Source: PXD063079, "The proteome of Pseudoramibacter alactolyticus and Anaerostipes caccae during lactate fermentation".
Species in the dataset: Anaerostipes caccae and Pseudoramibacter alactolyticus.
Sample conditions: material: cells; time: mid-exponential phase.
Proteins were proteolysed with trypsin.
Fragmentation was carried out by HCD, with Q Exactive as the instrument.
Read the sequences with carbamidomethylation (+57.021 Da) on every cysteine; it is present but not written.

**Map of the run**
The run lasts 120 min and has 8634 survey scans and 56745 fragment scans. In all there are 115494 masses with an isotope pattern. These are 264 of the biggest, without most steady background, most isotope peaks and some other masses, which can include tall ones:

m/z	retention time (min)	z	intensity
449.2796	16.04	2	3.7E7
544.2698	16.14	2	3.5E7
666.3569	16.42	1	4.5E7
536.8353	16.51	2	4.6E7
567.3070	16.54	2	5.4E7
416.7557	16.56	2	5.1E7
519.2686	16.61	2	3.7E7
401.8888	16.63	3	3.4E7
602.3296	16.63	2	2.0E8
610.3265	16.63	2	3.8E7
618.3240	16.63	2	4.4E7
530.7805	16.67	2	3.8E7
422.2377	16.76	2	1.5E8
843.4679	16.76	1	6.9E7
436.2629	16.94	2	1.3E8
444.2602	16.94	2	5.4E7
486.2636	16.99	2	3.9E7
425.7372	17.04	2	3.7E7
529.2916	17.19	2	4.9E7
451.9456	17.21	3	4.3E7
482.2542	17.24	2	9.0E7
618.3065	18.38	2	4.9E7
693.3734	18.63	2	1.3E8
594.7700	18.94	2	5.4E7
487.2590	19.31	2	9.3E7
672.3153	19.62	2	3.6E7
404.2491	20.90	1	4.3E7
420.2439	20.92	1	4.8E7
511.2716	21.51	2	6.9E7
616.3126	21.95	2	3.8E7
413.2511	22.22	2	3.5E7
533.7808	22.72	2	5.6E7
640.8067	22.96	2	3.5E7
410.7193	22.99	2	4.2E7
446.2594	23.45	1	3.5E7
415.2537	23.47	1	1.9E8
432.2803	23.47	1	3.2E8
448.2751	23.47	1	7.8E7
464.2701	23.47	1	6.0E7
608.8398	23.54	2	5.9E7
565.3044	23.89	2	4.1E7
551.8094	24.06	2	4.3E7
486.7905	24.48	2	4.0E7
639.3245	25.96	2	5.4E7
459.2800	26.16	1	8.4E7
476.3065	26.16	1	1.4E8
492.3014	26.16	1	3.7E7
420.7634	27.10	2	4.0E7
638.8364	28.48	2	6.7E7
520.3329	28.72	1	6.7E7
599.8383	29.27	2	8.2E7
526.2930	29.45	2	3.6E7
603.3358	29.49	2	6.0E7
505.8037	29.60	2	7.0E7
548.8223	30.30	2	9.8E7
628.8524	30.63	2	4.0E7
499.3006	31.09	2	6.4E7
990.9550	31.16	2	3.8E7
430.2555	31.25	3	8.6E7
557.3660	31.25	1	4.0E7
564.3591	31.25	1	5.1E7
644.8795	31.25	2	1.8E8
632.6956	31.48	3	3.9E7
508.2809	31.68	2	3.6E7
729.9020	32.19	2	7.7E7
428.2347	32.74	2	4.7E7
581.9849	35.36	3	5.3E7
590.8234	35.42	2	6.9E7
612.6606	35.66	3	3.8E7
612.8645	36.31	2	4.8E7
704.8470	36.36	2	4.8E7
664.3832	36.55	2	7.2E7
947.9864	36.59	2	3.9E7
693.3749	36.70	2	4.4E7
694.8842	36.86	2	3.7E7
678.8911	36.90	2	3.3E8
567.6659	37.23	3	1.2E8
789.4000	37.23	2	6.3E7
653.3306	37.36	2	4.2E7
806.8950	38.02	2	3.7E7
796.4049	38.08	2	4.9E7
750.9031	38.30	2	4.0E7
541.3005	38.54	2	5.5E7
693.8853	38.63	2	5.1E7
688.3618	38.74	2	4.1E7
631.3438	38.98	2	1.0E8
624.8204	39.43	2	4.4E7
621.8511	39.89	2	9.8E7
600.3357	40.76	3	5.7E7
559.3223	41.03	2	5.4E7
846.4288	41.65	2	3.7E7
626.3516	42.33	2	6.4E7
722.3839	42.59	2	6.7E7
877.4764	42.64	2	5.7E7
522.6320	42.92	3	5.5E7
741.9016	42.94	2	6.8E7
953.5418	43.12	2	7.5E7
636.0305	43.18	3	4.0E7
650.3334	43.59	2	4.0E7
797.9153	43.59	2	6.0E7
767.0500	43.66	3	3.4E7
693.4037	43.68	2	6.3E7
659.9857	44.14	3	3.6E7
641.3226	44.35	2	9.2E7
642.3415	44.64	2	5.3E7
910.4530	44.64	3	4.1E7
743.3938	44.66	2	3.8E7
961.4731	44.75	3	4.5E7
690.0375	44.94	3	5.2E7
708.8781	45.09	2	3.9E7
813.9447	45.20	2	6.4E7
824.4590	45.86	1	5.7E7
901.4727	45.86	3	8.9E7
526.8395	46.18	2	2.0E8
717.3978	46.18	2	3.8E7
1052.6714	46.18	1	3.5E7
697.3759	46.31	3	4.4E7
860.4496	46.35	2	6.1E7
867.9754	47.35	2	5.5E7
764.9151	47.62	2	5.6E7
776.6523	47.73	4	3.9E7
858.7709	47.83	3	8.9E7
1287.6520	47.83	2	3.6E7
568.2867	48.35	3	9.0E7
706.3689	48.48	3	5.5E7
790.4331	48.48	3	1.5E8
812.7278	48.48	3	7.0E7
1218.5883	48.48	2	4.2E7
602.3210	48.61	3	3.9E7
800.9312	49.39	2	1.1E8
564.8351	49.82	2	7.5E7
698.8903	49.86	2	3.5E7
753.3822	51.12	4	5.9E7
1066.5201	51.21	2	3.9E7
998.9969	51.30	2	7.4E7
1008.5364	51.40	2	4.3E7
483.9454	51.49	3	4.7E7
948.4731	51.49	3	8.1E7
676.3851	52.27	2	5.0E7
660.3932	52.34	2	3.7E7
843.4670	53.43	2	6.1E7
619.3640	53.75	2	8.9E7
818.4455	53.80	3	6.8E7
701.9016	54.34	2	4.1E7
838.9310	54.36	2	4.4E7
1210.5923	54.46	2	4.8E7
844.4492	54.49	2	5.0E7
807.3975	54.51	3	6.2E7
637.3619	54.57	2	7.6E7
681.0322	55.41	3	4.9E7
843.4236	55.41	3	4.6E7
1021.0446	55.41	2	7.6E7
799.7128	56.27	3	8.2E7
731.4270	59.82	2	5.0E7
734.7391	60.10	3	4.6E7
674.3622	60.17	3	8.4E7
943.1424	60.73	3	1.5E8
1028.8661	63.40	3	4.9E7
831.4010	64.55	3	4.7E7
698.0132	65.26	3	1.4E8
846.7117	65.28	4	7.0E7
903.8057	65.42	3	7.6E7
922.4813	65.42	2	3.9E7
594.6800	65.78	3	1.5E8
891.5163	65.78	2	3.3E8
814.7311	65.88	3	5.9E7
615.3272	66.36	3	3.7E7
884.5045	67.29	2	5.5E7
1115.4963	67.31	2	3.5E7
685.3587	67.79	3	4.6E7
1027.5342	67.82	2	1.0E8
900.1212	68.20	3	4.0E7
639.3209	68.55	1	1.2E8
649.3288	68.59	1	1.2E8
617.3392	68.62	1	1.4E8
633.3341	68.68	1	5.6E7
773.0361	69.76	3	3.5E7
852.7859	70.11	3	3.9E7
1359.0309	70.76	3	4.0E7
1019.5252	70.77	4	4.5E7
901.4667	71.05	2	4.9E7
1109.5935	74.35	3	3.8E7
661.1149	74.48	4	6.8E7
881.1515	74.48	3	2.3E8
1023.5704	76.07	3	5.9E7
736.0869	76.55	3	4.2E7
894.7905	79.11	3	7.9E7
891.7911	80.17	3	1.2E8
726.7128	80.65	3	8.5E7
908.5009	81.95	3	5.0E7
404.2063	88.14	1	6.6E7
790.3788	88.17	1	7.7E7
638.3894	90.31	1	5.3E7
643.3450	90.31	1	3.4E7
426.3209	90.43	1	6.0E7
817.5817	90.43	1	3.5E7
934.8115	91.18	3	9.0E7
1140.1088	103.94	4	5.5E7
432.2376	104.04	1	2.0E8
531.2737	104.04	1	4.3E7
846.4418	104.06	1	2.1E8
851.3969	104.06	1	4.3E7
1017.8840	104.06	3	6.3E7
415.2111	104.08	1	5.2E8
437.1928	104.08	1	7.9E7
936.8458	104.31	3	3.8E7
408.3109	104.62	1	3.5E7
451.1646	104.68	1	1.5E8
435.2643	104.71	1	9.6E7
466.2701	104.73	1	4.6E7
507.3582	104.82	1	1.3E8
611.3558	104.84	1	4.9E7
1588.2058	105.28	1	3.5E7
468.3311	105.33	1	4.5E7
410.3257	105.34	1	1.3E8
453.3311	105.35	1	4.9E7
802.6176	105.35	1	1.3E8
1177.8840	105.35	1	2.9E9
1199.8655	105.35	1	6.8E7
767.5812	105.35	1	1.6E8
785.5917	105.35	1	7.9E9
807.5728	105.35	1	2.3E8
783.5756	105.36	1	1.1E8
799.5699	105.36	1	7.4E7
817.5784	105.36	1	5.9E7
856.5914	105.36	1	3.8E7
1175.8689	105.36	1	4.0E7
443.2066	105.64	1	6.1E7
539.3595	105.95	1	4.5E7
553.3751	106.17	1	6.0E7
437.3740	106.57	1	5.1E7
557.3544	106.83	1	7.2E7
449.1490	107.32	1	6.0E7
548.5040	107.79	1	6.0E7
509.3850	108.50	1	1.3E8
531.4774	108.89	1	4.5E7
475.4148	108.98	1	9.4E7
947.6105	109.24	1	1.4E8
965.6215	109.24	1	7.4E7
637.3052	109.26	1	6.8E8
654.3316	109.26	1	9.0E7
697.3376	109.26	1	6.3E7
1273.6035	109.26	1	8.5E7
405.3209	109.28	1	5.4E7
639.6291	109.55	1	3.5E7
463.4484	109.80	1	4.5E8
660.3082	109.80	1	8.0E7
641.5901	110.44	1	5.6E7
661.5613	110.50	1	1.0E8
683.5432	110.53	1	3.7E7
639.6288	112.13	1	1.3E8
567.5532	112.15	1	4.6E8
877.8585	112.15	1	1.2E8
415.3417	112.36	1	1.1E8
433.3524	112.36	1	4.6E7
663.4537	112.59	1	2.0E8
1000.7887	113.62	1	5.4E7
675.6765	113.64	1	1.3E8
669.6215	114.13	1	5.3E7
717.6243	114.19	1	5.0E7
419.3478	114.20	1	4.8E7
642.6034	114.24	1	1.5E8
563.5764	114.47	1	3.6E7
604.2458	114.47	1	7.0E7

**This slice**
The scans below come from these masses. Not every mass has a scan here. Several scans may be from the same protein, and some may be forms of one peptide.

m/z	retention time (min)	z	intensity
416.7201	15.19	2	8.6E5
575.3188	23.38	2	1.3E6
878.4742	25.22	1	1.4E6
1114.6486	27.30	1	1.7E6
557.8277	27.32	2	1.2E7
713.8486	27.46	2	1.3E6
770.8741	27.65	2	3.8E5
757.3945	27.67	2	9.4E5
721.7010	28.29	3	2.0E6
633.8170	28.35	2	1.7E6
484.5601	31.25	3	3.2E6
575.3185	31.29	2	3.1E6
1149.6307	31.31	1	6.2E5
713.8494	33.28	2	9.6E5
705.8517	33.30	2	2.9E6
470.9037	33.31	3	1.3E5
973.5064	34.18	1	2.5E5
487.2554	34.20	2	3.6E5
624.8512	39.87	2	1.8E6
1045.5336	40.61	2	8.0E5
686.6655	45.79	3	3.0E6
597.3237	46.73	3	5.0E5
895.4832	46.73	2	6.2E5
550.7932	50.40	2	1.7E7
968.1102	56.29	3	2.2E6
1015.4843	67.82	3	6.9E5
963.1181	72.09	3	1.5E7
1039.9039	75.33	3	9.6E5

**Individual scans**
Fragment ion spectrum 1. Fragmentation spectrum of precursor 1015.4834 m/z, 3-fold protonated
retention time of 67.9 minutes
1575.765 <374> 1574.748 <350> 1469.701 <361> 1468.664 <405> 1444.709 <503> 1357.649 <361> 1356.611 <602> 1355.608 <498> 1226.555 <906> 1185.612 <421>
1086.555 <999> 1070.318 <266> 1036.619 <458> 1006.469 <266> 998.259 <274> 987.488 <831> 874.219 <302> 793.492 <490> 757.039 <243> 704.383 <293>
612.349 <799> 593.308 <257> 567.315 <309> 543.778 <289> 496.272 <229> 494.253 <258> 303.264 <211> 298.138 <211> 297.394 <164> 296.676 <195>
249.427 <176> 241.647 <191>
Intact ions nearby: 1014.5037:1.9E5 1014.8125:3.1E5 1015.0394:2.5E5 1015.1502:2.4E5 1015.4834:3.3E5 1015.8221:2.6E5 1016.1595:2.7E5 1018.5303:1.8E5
Peaks accounted for: 1086.555 (b9); 1226.555 (y11); 987.488 (b8); 612.349 (b5); 1356.611 (y12+i); 1355.608 (y12); 1185.612 (b10); 1468.664 (y13); 1574.748 (b13); 567.315 (y5); 704.383 (y6); 543.778 (b9^2); 1006.469 (y9); 494.253 (b8^2); 593.308 (b10^2); 496.272 (y4)
Rank 1: RLINDPYDVVEEMLEGYCAAHASYVK selected as M+2
Match confidence: probable, 90%
Close rivals: -

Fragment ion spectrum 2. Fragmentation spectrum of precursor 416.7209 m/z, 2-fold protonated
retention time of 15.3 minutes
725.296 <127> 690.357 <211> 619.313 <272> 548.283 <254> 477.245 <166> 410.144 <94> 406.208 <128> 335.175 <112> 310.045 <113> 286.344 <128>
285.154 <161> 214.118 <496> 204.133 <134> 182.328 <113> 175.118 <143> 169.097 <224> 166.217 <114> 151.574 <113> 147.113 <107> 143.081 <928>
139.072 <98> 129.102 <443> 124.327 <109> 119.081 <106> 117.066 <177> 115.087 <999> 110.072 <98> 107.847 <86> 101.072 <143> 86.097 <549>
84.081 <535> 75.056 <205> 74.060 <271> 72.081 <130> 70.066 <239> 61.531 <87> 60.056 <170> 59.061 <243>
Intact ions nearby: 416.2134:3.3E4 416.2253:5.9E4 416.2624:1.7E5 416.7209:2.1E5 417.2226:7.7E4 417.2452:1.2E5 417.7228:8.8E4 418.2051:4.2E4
Peaks accounted for: 115.087 (a2); 143.081 (b2); 84.081 (imm(K-NH3)); 214.118 (b3); 129.102 (y1-H2O); 619.313 (y7); 548.283 (y6); 690.357 (y8); 477.245 (y5); 285.154 (b4); 204.133 (y2); 406.208 (y4); 335.175 (y3); 147.113 (y1)
Rank 1: AAAAAAAMGK
Match confidence: secure, 99%
Close rivals: -

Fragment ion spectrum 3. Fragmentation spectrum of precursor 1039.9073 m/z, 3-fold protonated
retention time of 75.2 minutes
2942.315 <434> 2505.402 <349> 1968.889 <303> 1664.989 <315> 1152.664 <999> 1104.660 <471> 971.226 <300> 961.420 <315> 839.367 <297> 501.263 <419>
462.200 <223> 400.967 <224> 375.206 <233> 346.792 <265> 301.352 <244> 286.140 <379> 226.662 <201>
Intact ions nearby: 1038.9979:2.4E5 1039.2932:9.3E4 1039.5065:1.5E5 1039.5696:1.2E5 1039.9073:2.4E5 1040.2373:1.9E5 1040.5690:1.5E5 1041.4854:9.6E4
Peaks accounted for: 1152.664 (y11); 501.263 (y4); 286.140 (b3); 1664.989 (y16); 839.367 (b8)
Rank 1: VGEYDAGFATGLSAISLALKPVLIAGTPEQK selected as M+1
Match confidence: uncertain, 60%
Close rivals: none of these [uncertain, 40%]

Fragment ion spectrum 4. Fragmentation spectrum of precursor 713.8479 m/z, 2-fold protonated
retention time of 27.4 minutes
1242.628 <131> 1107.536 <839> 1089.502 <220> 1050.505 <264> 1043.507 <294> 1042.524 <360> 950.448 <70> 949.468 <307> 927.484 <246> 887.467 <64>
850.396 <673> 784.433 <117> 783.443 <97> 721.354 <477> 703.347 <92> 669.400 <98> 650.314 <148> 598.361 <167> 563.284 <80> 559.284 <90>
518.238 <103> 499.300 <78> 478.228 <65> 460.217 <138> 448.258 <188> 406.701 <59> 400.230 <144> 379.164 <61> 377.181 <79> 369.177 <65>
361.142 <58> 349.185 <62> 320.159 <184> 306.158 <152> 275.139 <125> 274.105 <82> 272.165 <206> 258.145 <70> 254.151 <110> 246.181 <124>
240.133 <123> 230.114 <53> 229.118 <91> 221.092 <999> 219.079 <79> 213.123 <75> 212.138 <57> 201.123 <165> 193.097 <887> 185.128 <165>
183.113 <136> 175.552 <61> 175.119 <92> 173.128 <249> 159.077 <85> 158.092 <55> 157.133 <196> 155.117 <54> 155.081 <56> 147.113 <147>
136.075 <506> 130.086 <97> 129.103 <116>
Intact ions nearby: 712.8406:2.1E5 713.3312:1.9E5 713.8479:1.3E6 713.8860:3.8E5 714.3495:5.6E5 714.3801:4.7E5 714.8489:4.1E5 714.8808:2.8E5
Peaks accounted for: 221.092 (b2); 193.097 (a2); 1107.536 (y11); 850.396 (y8); 136.075 (imm(Y)); 721.354 (y7); 949.468 (y9); 1050.505 (y10); 173.128 (internal TV-CO); 448.258 (y4); 320.159 (b3); 201.123 (internal TV); 650.314 (y6); 147.113 (y1); 460.217 (b5-H2O); 183.113 (internal TV-H2O); 246.181 (y2); 240.133 (internal VGT-H2O); 129.103 (y1-H2O); 130.086 (y1-NH3); 703.347 (y7-H2O); 229.118 (internal VE); 559.284 (b6-H2O); 159.077 (internal GT); 274.105 (internal ASD); 563.284 (y5); 377.181 (b4); 258.145 (internal VGT); 478.228 (b5); 349.185 (a4)
Rank 1: GYVGTVEASDAMVK
Match confidence: secure, 99%
Close rivals: -
Probably mixed in: ALSIDGSNAVVQPR, 2+, precursor 713.89. Ions: 175.119 (y1); 185.128 (b2); 400.230 (y3); 499.300 (y4); 669.400 (y6); 783.443 (y7); 1042.524 (y10)

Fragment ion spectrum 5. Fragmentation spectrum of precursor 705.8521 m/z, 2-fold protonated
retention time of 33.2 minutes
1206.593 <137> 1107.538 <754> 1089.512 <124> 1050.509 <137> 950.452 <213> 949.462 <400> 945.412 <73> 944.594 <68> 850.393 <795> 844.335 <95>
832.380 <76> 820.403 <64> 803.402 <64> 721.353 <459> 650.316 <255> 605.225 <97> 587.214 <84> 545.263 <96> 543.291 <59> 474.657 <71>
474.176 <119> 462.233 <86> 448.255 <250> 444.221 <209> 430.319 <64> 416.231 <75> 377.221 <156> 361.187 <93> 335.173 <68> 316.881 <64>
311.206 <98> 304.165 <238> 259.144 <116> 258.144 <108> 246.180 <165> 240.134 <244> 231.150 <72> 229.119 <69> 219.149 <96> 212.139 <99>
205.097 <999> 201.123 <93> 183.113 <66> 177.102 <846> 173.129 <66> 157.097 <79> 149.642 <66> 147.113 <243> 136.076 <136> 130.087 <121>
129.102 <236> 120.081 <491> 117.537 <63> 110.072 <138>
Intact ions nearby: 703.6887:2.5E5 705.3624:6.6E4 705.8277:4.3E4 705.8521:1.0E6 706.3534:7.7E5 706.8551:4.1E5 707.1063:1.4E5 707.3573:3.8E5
Peaks accounted for: 205.097 (b2); 177.102 (a2); 850.393 (y8); 1107.538 (y11); 120.081 (imm(F)); 721.353 (y7); 949.462 (y9); 650.316 (y6); 448.255 (y4); 240.134 (internal VGT-H2O); 147.113 (y1); 304.165 (b3); 129.102 (y1-H2O); 444.221 (b5-H2O); 246.180 (y2); 377.221 (y3); 1206.593 (y12); 1050.509 (y10); 1089.512 (y11-H2O); 130.087 (y1-NH3); 258.144 (internal VGT); 545.263 (y11-H2O^2); 361.187 (b4); 201.123 (internal TV); 462.233 (b5); 157.097 (internal VG); 832.380 (y8-H2O); 229.119 (internal VE); 183.113 (internal TV-H2O); 173.129 (internal TV-CO); 543.291 (b6-H2O)
Rank 1: GFVGTVEASDAMVK
Match confidence: secure, 99%
Close rivals: -

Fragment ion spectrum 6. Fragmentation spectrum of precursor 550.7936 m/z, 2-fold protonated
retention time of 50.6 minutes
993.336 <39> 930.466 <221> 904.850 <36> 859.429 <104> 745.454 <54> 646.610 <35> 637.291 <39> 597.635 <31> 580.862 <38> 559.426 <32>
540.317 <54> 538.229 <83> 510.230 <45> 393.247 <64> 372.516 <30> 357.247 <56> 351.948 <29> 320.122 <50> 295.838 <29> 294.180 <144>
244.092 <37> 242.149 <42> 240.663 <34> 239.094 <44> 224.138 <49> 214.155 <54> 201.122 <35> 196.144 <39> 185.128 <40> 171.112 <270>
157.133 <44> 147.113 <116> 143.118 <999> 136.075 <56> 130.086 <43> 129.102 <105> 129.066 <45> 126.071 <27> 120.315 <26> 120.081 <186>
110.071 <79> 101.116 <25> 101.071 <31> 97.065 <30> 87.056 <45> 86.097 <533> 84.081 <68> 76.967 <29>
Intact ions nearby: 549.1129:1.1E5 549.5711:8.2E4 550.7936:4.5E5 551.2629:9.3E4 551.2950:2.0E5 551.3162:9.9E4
Peaks accounted for: 143.118 (a2); 86.097 (imm(L/I)); 171.112 (b2); 930.466 (y8); 120.081 (imm(F)); 294.180 (y2); 147.113 (y1); 129.102 (y1-H2O); 859.429 (y7); 84.081 (imm(K-NH3)); 393.247 (y3); 214.155 (a3); 540.317 (y4); 320.122 (internal GDF); 224.138 (b3-H2O); 129.066 (internal AG); 157.133 (internal IA-CO); 130.086 (y1-NH3); 242.149 (b3); 185.128 (internal IA); 244.092 (internal AGD); 101.071 (internal AG-CO)
Rank 1: GIAGDFFVFK
Match confidence: secure, 99%
Close rivals: -

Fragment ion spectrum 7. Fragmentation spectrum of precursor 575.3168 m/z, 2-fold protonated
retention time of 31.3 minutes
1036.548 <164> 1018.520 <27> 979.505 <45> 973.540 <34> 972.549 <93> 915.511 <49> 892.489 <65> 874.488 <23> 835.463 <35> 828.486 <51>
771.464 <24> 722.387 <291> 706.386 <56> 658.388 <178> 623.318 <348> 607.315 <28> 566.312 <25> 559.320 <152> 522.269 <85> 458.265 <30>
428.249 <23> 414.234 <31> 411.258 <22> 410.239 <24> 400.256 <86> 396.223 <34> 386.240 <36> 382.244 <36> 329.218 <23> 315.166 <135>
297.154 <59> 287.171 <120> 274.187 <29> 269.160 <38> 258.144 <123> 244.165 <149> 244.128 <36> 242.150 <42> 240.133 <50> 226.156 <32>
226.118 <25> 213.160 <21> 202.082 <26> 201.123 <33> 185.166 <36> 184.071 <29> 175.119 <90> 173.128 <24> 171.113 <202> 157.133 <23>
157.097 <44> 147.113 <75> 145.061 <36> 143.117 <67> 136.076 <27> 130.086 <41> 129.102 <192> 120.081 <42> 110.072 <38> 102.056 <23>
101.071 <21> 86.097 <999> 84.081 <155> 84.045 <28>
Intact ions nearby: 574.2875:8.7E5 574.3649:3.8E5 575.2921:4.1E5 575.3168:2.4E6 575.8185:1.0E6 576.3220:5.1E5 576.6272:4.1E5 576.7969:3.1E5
Peaks accounted for: 86.097 (imm(L/I)); 623.318 (y5); 722.387 (y6); 171.113 (b2); 658.388 (y6-CH4SO); 1036.548 (y10); 559.320 (y5-CH4SO); 315.166 (b4); 258.144 (b3); 287.171 (a4); 972.549 (y10-CH4SO); 175.119 (y1); 400.256 (a5); 522.269 (y4); 143.117 (a2); 892.489 (y8); 297.154 (b4-H2O); 240.133 (b3-H2O); 145.061 (internal GS); 185.166 (internal LV-CO); 835.463 (y7); 201.123 (internal VT); 184.071 (internal GSG-H2O); 274.187 (y2); 202.082 (internal GSG); 566.312 (p-H2O^2); 410.239 (b5-H2O); 173.128 (internal VT-CO); 428.249 (b5); 874.488 (y8-H2O); 213.160 (internal LV)
Rank 1: IGSGLVTTM[Oxidation]VR
Match confidence: secure, 99%
Close rivals: -

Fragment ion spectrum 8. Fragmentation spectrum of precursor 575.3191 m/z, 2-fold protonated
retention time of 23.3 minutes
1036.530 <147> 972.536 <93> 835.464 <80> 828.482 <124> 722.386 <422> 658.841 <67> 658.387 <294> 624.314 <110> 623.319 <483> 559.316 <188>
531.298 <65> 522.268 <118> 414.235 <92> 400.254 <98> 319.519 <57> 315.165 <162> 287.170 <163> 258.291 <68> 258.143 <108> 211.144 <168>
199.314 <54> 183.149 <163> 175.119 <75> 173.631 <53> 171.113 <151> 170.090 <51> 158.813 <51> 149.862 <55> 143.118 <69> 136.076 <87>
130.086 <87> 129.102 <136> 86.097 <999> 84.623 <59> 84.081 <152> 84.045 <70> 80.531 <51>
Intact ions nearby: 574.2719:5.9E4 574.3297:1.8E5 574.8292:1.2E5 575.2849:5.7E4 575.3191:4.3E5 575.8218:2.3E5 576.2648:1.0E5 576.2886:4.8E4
The same precursor as scan 7, but 8 min earlier. Shared peaks include scan 7's b3, b4, y1, y4, y5, y6, y7 and y10.
Peaks accounted for: 86.097 (imm(L/I)); 623.319 (y5); 722.386 (y6); 658.387 (y6-CH4SO); 559.316 (y5-CH4SO); 287.170 (a4); 315.165 (b4); 171.113 (b2); 1036.530 (y10); 522.268 (y4); 258.143 (b3); 835.464 (y7); 175.119 (y1); 143.118 (a2)
Rank 1: IGSGLVTTM[Oxidation]VR
Match confidence: secure, 99%
Close rivals: -

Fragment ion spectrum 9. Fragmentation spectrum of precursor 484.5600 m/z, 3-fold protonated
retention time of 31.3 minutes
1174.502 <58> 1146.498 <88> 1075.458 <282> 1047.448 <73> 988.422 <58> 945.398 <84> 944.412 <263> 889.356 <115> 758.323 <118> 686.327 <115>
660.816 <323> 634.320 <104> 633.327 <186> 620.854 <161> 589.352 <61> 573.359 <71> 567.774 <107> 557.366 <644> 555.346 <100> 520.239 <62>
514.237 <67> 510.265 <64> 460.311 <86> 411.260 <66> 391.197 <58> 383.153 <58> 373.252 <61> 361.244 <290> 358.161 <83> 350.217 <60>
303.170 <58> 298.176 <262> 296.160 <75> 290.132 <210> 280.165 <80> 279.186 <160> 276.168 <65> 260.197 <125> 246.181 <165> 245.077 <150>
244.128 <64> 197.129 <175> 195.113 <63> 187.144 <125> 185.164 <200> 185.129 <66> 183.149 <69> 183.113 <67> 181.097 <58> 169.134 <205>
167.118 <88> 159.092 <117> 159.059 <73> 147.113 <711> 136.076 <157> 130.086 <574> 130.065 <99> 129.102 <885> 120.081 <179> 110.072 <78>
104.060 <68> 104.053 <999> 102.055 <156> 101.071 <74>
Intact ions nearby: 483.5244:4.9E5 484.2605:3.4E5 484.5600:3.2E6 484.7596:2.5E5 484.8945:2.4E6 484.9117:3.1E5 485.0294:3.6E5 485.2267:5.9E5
Peaks accounted for: no assignments
Rank 1: no peptide assigned

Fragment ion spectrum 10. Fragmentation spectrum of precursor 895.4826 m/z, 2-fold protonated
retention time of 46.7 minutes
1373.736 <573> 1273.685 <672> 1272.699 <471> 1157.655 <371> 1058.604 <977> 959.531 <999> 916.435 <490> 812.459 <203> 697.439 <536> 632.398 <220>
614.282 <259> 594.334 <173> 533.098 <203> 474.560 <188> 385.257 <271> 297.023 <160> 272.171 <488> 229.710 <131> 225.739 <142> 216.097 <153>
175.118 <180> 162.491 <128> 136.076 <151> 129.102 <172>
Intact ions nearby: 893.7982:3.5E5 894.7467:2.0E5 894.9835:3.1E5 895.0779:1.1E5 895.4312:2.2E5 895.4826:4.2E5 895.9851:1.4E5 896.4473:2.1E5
Peaks accounted for: 959.531 (y8); 1058.604 (y9); 1373.736 (y12); 697.439 (y6); 272.171 (y2); 1272.699 (y11); 1157.655 (y10); 385.257 (y3); 614.282 (b6-H2O); 812.459 (y7); 175.118 (y1); 216.097 (internal NT)
Rank 1: LSNTTDVVFDNVVIPR selected as M+1
Match confidence: secure, 99%
Close rivals: -

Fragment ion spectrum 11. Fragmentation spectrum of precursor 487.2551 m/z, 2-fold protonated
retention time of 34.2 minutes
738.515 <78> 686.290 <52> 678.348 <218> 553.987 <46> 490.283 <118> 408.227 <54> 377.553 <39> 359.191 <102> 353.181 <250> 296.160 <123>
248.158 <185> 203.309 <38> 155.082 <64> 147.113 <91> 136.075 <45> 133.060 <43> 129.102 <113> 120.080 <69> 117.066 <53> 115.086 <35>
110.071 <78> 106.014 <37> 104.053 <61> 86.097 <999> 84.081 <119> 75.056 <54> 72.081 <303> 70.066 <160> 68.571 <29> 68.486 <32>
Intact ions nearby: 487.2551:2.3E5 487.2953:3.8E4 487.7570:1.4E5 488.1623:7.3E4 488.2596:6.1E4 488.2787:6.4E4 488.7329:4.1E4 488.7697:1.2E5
Peaks accounted for: 86.097 (imm(L/I)); 353.181 (b4); 678.348 (y6); 248.158 (y2); 296.160 (b3); 84.081 (imm(K-NH3)); 490.283 (y4); 129.102 (y1-H2O); 359.191 (y3-H2O); 147.113 (y1); 155.082 (a2); 104.053 (imm(M))
Rank 1: [Gln->pyro-Glu]-QALGMIETK
Match confidence: secure, 99%
Close rivals: -

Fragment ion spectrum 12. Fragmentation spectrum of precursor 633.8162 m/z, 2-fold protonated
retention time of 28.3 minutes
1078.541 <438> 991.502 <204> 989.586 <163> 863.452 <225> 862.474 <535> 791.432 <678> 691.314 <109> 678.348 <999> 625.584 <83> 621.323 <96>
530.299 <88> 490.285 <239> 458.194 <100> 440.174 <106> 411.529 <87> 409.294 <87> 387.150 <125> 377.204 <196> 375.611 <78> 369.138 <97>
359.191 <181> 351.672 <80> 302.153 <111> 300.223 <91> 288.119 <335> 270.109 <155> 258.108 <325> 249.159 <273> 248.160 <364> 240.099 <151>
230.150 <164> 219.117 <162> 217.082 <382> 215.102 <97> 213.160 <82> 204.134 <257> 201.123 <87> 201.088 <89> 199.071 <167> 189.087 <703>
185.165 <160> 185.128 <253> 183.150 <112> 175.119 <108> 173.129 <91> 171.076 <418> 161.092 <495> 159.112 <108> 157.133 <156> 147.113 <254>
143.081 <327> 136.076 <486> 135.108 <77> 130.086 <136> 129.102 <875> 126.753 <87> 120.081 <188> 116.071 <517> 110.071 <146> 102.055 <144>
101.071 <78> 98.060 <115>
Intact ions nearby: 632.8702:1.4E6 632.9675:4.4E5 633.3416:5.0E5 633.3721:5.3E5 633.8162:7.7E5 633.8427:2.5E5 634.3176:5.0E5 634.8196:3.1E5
Peaks accounted for: 678.348 (y6); 129.102 (y1-H2O); 189.087 (b2); 791.432 (y7); 862.474 (y8); 161.092 (a2); 1078.541 (y10); 171.076 (b2-H2O); 217.082 (internal SE); 248.160 (y2); 288.119 (internal SEA); 258.108 (b3-H2O); 147.113 (y1); 185.128 (internal AL); 490.285 (y4); 991.502 (y9); 377.204 (y3); 359.191 (y3-H2O); 199.071 (internal SE-H2O); 230.150 (y2-H2O); 157.133 (internal AL-CO); 270.109 (internal SEA-H2O); 102.055 (imm(E)); 130.086 (y1-NH3); 387.150 (b4-H2O); 302.153 (internal LGM); 458.194 (b5-H2O); 621.323 (y5); 201.088 (internal EA)
Rank 1: STSEALGMIETK
Match confidence: secure, 99%
Close rivals: -

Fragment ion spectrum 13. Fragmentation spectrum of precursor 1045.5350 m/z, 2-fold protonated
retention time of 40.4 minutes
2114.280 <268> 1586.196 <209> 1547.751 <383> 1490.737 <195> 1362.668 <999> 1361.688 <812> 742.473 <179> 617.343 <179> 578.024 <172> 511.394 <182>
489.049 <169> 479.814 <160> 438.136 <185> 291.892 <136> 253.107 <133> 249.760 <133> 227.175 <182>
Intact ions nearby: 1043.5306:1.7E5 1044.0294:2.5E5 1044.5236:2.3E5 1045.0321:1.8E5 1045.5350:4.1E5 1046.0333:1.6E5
Peaks accounted for: 1361.688 (y14); 1547.751 (y16); 1490.737 (y15); 227.175 (b2)
Rank 1: LLESVGEPQDAGASAAATFVR selected as M+1
Match confidence: uncertain, 60%
Close rivals: none of these [uncertain, 40%]

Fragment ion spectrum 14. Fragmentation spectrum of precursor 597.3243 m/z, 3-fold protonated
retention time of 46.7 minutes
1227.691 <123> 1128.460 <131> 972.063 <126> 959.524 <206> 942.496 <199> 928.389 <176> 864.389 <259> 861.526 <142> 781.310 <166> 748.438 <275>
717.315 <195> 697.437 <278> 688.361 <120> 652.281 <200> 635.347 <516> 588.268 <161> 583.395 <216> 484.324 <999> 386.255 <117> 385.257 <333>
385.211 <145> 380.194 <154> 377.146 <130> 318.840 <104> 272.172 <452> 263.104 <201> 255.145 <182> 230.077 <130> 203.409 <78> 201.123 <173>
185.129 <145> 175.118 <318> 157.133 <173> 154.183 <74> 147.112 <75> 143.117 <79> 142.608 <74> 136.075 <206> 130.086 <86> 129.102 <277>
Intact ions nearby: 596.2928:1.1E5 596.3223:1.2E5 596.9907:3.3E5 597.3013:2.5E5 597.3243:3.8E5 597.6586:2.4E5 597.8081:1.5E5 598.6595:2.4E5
Peaks accounted for: 484.324 (y4); 272.172 (y2); 385.257 (y3); 175.118 (y1); 697.437 (y6); 583.395 (y5); 959.524 (y8); 263.104 (internal FD); 942.496 (y8-NH3); 255.145 (y2-NH3); 201.123 (b2); 377.146 (internal FDN); 230.077 (internal DN)
Rank 1: LSNTTDVVFDNVVIPR selected as M+1
Match confidence: secure, 98%
Close rivals: -

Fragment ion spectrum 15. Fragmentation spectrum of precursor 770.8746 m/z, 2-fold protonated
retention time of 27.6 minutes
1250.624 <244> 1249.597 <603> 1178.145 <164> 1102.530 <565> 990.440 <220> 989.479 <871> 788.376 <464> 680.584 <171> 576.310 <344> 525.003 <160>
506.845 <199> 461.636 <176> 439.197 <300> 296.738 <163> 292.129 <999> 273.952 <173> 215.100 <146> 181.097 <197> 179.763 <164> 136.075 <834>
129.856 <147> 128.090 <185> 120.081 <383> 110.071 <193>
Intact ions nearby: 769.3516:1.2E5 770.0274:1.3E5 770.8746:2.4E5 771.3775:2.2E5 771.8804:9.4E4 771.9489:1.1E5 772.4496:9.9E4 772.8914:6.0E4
Peaks accounted for: 292.129 (b2); 989.479 (y9); 136.075 (imm(Y)); 1249.597 (y11); 1102.530 (y10); 788.376 (y7); 120.081 (imm(F)); 576.310 (y5); 439.197 (b3)
Rank 1: YQFISNPDSNTVR
Match confidence: probable, 90%
Close rivals: -

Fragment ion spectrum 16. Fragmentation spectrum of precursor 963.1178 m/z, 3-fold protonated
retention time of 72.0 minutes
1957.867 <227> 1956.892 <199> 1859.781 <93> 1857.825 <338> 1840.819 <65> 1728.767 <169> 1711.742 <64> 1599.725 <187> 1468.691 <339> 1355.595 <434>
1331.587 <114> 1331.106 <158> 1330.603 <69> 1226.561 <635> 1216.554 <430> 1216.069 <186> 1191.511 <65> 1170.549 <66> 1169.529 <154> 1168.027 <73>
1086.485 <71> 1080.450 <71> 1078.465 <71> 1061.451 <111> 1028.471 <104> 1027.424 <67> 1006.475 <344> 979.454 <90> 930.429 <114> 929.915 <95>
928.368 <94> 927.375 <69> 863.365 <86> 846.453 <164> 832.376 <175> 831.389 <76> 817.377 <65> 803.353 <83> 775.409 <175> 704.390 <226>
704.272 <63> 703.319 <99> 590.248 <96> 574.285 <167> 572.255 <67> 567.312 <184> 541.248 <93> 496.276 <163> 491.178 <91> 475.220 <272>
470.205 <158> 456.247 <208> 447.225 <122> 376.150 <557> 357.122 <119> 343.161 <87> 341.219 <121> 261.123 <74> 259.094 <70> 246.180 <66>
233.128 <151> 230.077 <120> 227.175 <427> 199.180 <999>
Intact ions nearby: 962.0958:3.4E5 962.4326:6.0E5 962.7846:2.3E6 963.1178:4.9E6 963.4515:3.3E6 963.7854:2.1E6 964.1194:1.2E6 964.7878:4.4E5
Peaks accounted for: 199.180 (a2); 1226.561 (y11); 376.150 (internal DPY); 1355.595 (y12); 227.175 (b2); 1006.475 (y9); 1468.691 (y13); 1857.825 (y16); 475.220 (internal PYDV); 456.247 (b4); 1956.892 (y17); 1599.725 (y14); 1216.069 (y21^2); 567.312 (y5); 775.409 (y7); 1728.767 (y15); 574.285 (internal PYDVV); 846.453 (y8); 496.276 (y4); 1331.106 (y23^2+i); 1169.529 (y10); 233.128 (internal PY-CO); 341.219 (b3); 230.077 (internal ND); 1028.471 (y18^2); 491.178 (internal DPYD); 343.161 (internal IND); 831.389 (b7); 261.123 (internal PY); 259.094 (internal EE); 1330.603 (y23^2); 246.180 (y2); 1711.742 (y15-NH3)
Rank 1: LINDPYDVVEEMLEGYCAAHASYVK selected as M+1
Match confidence: secure, 99%
Close rivals: -

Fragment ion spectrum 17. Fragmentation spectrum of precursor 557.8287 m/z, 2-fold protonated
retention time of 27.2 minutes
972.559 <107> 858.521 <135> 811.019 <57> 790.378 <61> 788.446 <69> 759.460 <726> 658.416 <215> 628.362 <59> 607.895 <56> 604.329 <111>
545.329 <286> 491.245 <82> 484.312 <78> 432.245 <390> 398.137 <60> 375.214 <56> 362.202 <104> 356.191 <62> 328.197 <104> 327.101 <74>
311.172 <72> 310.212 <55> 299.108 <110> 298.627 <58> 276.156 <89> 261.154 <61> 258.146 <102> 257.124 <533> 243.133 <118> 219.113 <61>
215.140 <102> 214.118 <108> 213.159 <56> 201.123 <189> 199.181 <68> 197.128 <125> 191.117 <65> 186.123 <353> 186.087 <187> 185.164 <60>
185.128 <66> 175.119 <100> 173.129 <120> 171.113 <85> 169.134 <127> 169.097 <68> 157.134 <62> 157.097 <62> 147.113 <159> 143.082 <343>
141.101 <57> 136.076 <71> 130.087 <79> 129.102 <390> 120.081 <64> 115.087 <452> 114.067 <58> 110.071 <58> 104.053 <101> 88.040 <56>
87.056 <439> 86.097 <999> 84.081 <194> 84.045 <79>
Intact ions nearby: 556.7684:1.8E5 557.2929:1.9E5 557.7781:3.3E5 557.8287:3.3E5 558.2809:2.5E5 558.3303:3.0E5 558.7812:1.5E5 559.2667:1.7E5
Peaks accounted for: 86.097 (imm(L/I)); 759.460 (y7); 257.124 (b3); 115.087 (a2); 87.056 (imm(N)); 432.245 (y4); 129.102 (y1-H2O); 186.123 (internal NV-CO); 143.082 (b2); 545.329 (y5); 658.416 (y6); 84.081 (imm(K-NH3)); 201.123 (internal VT); 186.087 (internal AN); 147.113 (y1); 858.521 (y8); 197.128 (internal TL-H2O); 173.129 (internal VT-CO); 214.118 (internal NV); 328.197 (a4); 258.146 (y2-H2O); 215.140 (internal TL); 276.156 (y2); 171.113 (internal IG); 84.045 (imm(E-H2O)); 130.087 (y1-NH3); 157.097 (internal GV); 356.191 (b4)
Rank 1: AANVTLIGVEK
Match confidence: secure, 99%
Close rivals: -

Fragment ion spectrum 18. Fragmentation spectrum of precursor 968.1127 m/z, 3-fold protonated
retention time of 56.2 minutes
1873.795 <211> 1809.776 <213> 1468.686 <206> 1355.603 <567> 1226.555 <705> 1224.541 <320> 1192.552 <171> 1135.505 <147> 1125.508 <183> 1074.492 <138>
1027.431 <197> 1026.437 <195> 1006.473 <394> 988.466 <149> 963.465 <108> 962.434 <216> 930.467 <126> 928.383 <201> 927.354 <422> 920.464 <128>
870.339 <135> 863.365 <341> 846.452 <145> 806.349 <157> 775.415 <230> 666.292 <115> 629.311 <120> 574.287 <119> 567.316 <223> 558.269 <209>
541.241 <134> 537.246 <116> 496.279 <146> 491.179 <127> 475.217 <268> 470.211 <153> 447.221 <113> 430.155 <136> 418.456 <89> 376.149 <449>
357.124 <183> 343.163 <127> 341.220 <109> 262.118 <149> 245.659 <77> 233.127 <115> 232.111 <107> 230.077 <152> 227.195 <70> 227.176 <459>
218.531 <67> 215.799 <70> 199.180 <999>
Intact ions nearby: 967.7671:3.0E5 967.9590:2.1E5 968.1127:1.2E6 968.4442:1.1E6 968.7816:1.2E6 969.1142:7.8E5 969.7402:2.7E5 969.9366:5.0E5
Peaks accounted for: 199.180 (a2); 1226.555 (y11); 1355.603 (y12); 227.176 (b2); 376.149 (internal DPY); 1006.473 (y9); 475.217 (internal PYDV); 775.415 (y7); 567.316 (y5); 962.434 (p-NH3^3); 1873.795 (y16); 1468.686 (y13); 230.077 (internal ND); 988.466 (y9-H2O); 496.279 (y4); 846.452 (y8); 343.163 (internal IND); 491.179 (internal DPYD); 930.467 (b8); 574.287 (internal PYDVV); 341.220 (b3)
Rank 1: LINDPYDVVEEM[Oxidation]LEGYCAAHASYVK
Match confidence: secure, 99%
Close rivals: -

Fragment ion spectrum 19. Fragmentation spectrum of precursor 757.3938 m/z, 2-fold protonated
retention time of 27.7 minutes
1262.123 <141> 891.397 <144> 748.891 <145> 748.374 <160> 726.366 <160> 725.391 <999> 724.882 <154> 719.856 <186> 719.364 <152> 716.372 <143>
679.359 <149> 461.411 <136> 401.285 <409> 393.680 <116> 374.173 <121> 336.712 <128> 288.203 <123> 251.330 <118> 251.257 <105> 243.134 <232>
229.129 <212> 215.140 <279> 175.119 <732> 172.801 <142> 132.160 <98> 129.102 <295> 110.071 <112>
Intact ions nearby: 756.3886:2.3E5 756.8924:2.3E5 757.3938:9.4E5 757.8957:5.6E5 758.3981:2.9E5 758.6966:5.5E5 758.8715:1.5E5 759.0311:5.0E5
Peaks accounted for: no assignments
Rank 1: no confident match

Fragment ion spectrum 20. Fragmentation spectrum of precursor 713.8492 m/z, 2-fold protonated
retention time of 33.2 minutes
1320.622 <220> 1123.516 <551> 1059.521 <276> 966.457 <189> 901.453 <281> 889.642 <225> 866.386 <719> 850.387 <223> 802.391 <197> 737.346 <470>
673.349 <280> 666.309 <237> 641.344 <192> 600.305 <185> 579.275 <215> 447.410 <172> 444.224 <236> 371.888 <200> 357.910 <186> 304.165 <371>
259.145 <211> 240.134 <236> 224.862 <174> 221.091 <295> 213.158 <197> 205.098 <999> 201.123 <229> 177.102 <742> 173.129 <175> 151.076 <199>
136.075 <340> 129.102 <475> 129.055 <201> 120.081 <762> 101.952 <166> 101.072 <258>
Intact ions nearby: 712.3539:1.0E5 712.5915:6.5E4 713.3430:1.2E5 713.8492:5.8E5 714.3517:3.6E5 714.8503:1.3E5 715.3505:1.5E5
Compared with scan 5, this peptide measures about 15.99 Da heavier. Shared peaks include that scan's b2 and b3. Shifted by that mass: scan 5's y6 to 666.309, y7 to 737.346, y8 to 866.386, y11 to 1123.516.
Peaks accounted for: 205.098 (b2); 120.081 (imm(F)); 177.102 (a2); 866.386 (y8); 1123.516 (y11); 129.102 (y1-H2O); 737.346 (y7); 304.165 (b3); 901.453 (y9-CH4SO); 673.349 (y7-CH4SO); 1059.521 (y11-CH4SO); 666.309 (y6); 444.224 (b5-H2O); 201.123 (internal TV); 579.275 (y5); 802.391 (y8-CH4SO); 173.129 (internal TV-CO)
Rank 1: GFVGTVEASDAM[Oxidation]VK
Match confidence: probable, 90%
Close rivals: -

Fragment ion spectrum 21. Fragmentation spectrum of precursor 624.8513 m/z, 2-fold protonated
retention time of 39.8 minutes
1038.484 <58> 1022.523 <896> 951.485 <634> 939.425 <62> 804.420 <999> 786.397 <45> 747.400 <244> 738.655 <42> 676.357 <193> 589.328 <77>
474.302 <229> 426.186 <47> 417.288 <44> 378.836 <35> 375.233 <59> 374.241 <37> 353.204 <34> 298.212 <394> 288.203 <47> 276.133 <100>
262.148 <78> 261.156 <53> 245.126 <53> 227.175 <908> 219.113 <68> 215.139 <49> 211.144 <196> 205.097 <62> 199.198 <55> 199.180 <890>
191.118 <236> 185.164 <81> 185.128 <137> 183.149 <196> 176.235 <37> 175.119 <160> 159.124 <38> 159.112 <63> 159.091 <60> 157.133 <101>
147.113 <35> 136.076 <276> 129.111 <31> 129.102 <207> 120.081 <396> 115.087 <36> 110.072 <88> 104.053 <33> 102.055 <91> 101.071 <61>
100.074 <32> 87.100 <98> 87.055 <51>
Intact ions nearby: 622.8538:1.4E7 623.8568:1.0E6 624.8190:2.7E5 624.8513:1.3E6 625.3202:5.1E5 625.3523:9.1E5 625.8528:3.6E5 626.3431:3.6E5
Peaks accounted for: no assignments
Rank 1: none found

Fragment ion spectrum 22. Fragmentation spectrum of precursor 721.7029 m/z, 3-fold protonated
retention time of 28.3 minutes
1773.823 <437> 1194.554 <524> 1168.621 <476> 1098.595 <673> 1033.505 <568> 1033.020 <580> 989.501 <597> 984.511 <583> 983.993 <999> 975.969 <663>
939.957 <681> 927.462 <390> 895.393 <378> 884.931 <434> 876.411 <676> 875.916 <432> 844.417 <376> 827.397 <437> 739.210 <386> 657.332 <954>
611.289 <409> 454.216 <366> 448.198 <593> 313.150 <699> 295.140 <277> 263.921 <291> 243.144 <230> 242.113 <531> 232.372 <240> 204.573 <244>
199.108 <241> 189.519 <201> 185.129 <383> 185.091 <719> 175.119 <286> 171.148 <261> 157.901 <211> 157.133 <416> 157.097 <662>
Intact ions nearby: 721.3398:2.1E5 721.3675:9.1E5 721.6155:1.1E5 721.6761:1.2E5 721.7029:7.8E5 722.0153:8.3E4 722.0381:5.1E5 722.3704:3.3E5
Peaks accounted for: no assignments
Rank 1: unidentified

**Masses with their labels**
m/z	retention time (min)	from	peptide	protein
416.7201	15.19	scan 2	AAAAAAAMGK	DAK1 domain protein (E6MG43)
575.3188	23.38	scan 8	IGSGLVTTM[Oxidation]VR	BMC domain protein (E6MI96)
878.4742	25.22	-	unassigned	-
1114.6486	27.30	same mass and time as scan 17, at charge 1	AANVTLIGVEK	BMC domain protein (E6MI96)
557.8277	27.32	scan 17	AANVTLIGVEK	BMC domain protein (E6MI96)
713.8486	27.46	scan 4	GYVGTVEASDAMVK	BMC domain protein (E6MI96)
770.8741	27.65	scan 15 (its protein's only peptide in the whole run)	YQFISNPDSNTVR	Bacterial microcompartment domain-containing protein (E6ME82) (rests on one peptide)
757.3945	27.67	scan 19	unassigned	-
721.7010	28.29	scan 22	unassigned	-
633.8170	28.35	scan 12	STSEALGMIETK	BMC domain protein (E6MI96)
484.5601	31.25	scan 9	unassigned	-
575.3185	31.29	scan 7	IGSGLVTTM[Oxidation]VR	BMC domain protein (E6MI96)
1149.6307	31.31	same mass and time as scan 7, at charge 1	IGSGLVTTM[Oxidation]VR	BMC domain protein (E6MI96)
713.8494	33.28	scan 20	GFVGTVEASDAM[Oxidation]VK	a variant or close relative of BMC domain protein (E6MI96)
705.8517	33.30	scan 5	GFVGTVEASDAMVK	a variant or close relative of BMC domain protein (E6MI96)
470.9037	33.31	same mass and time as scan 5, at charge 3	GFVGTVEASDAMVK	a variant or close relative of BMC domain protein (E6MI96)
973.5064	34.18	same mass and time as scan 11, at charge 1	[Gln->pyro-Glu]-QALGMIETK	a variant or close relative of BMC domain protein (E6MI96)
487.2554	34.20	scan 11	[Gln->pyro-Glu]-QALGMIETK	a variant or close relative of BMC domain protein (E6MI96)
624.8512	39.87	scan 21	unassigned	-
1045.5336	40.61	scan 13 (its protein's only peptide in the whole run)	LLESVGEPQDAGASAAATFVR selected as M+1 (uncertain)	Alcohol dehydrogenase, iron-dependent (E6MGT4), if the peptide is right (rests on one peptide)
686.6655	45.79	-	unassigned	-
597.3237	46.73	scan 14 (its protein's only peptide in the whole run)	LSNTTDVVFDNVVIPR selected as M+1	Acyl-CoA dehydrogenase, C-terminal domain protein (E6MJ46) (rests on one peptide)
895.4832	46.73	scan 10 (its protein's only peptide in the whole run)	LSNTTDVVFDNVVIPR selected as M+1	Acyl-CoA dehydrogenase, C-terminal domain protein (E6MJ46) (rests on one peptide)
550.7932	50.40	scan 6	GIAGDFFVFK	DAK1 domain protein (E6MG43)
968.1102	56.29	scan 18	LINDPYDVVEEM[Oxidation]LEGYCAAHASYVK	DAK1 domain protein (E6MG43)
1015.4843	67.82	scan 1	RLINDPYDVVEEMLEGYCAAHASYVK selected as M+2	DAK1 domain protein (E6MG43)
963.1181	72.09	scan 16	LINDPYDVVEEMLEGYCAAHASYVK selected as M+1	DAK1 domain protein (E6MG43)
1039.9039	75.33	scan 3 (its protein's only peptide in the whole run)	VGEYDAGFATGLSAISLALKPVLIAGTPEQK selected as M+1 (uncertain)	Acyl-CoA dehydrogenase, C-terminal domain protein (E6MJ46), if the peptide is right (rests on one peptide)

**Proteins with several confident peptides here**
- Scans 1, 2, 6, 16 and 18: 4 peptides of DAK1 domain protein (HMP0721_0976, E6MG43). These scans cover residues 5-30 and 155-174 of its 337 residues.
- Scans 4, 5, 7, 8, 11, 12, 17 and 20: 6 peptides of BMC domain protein (HMP0721_1629, E6MI96) or of its close relatives.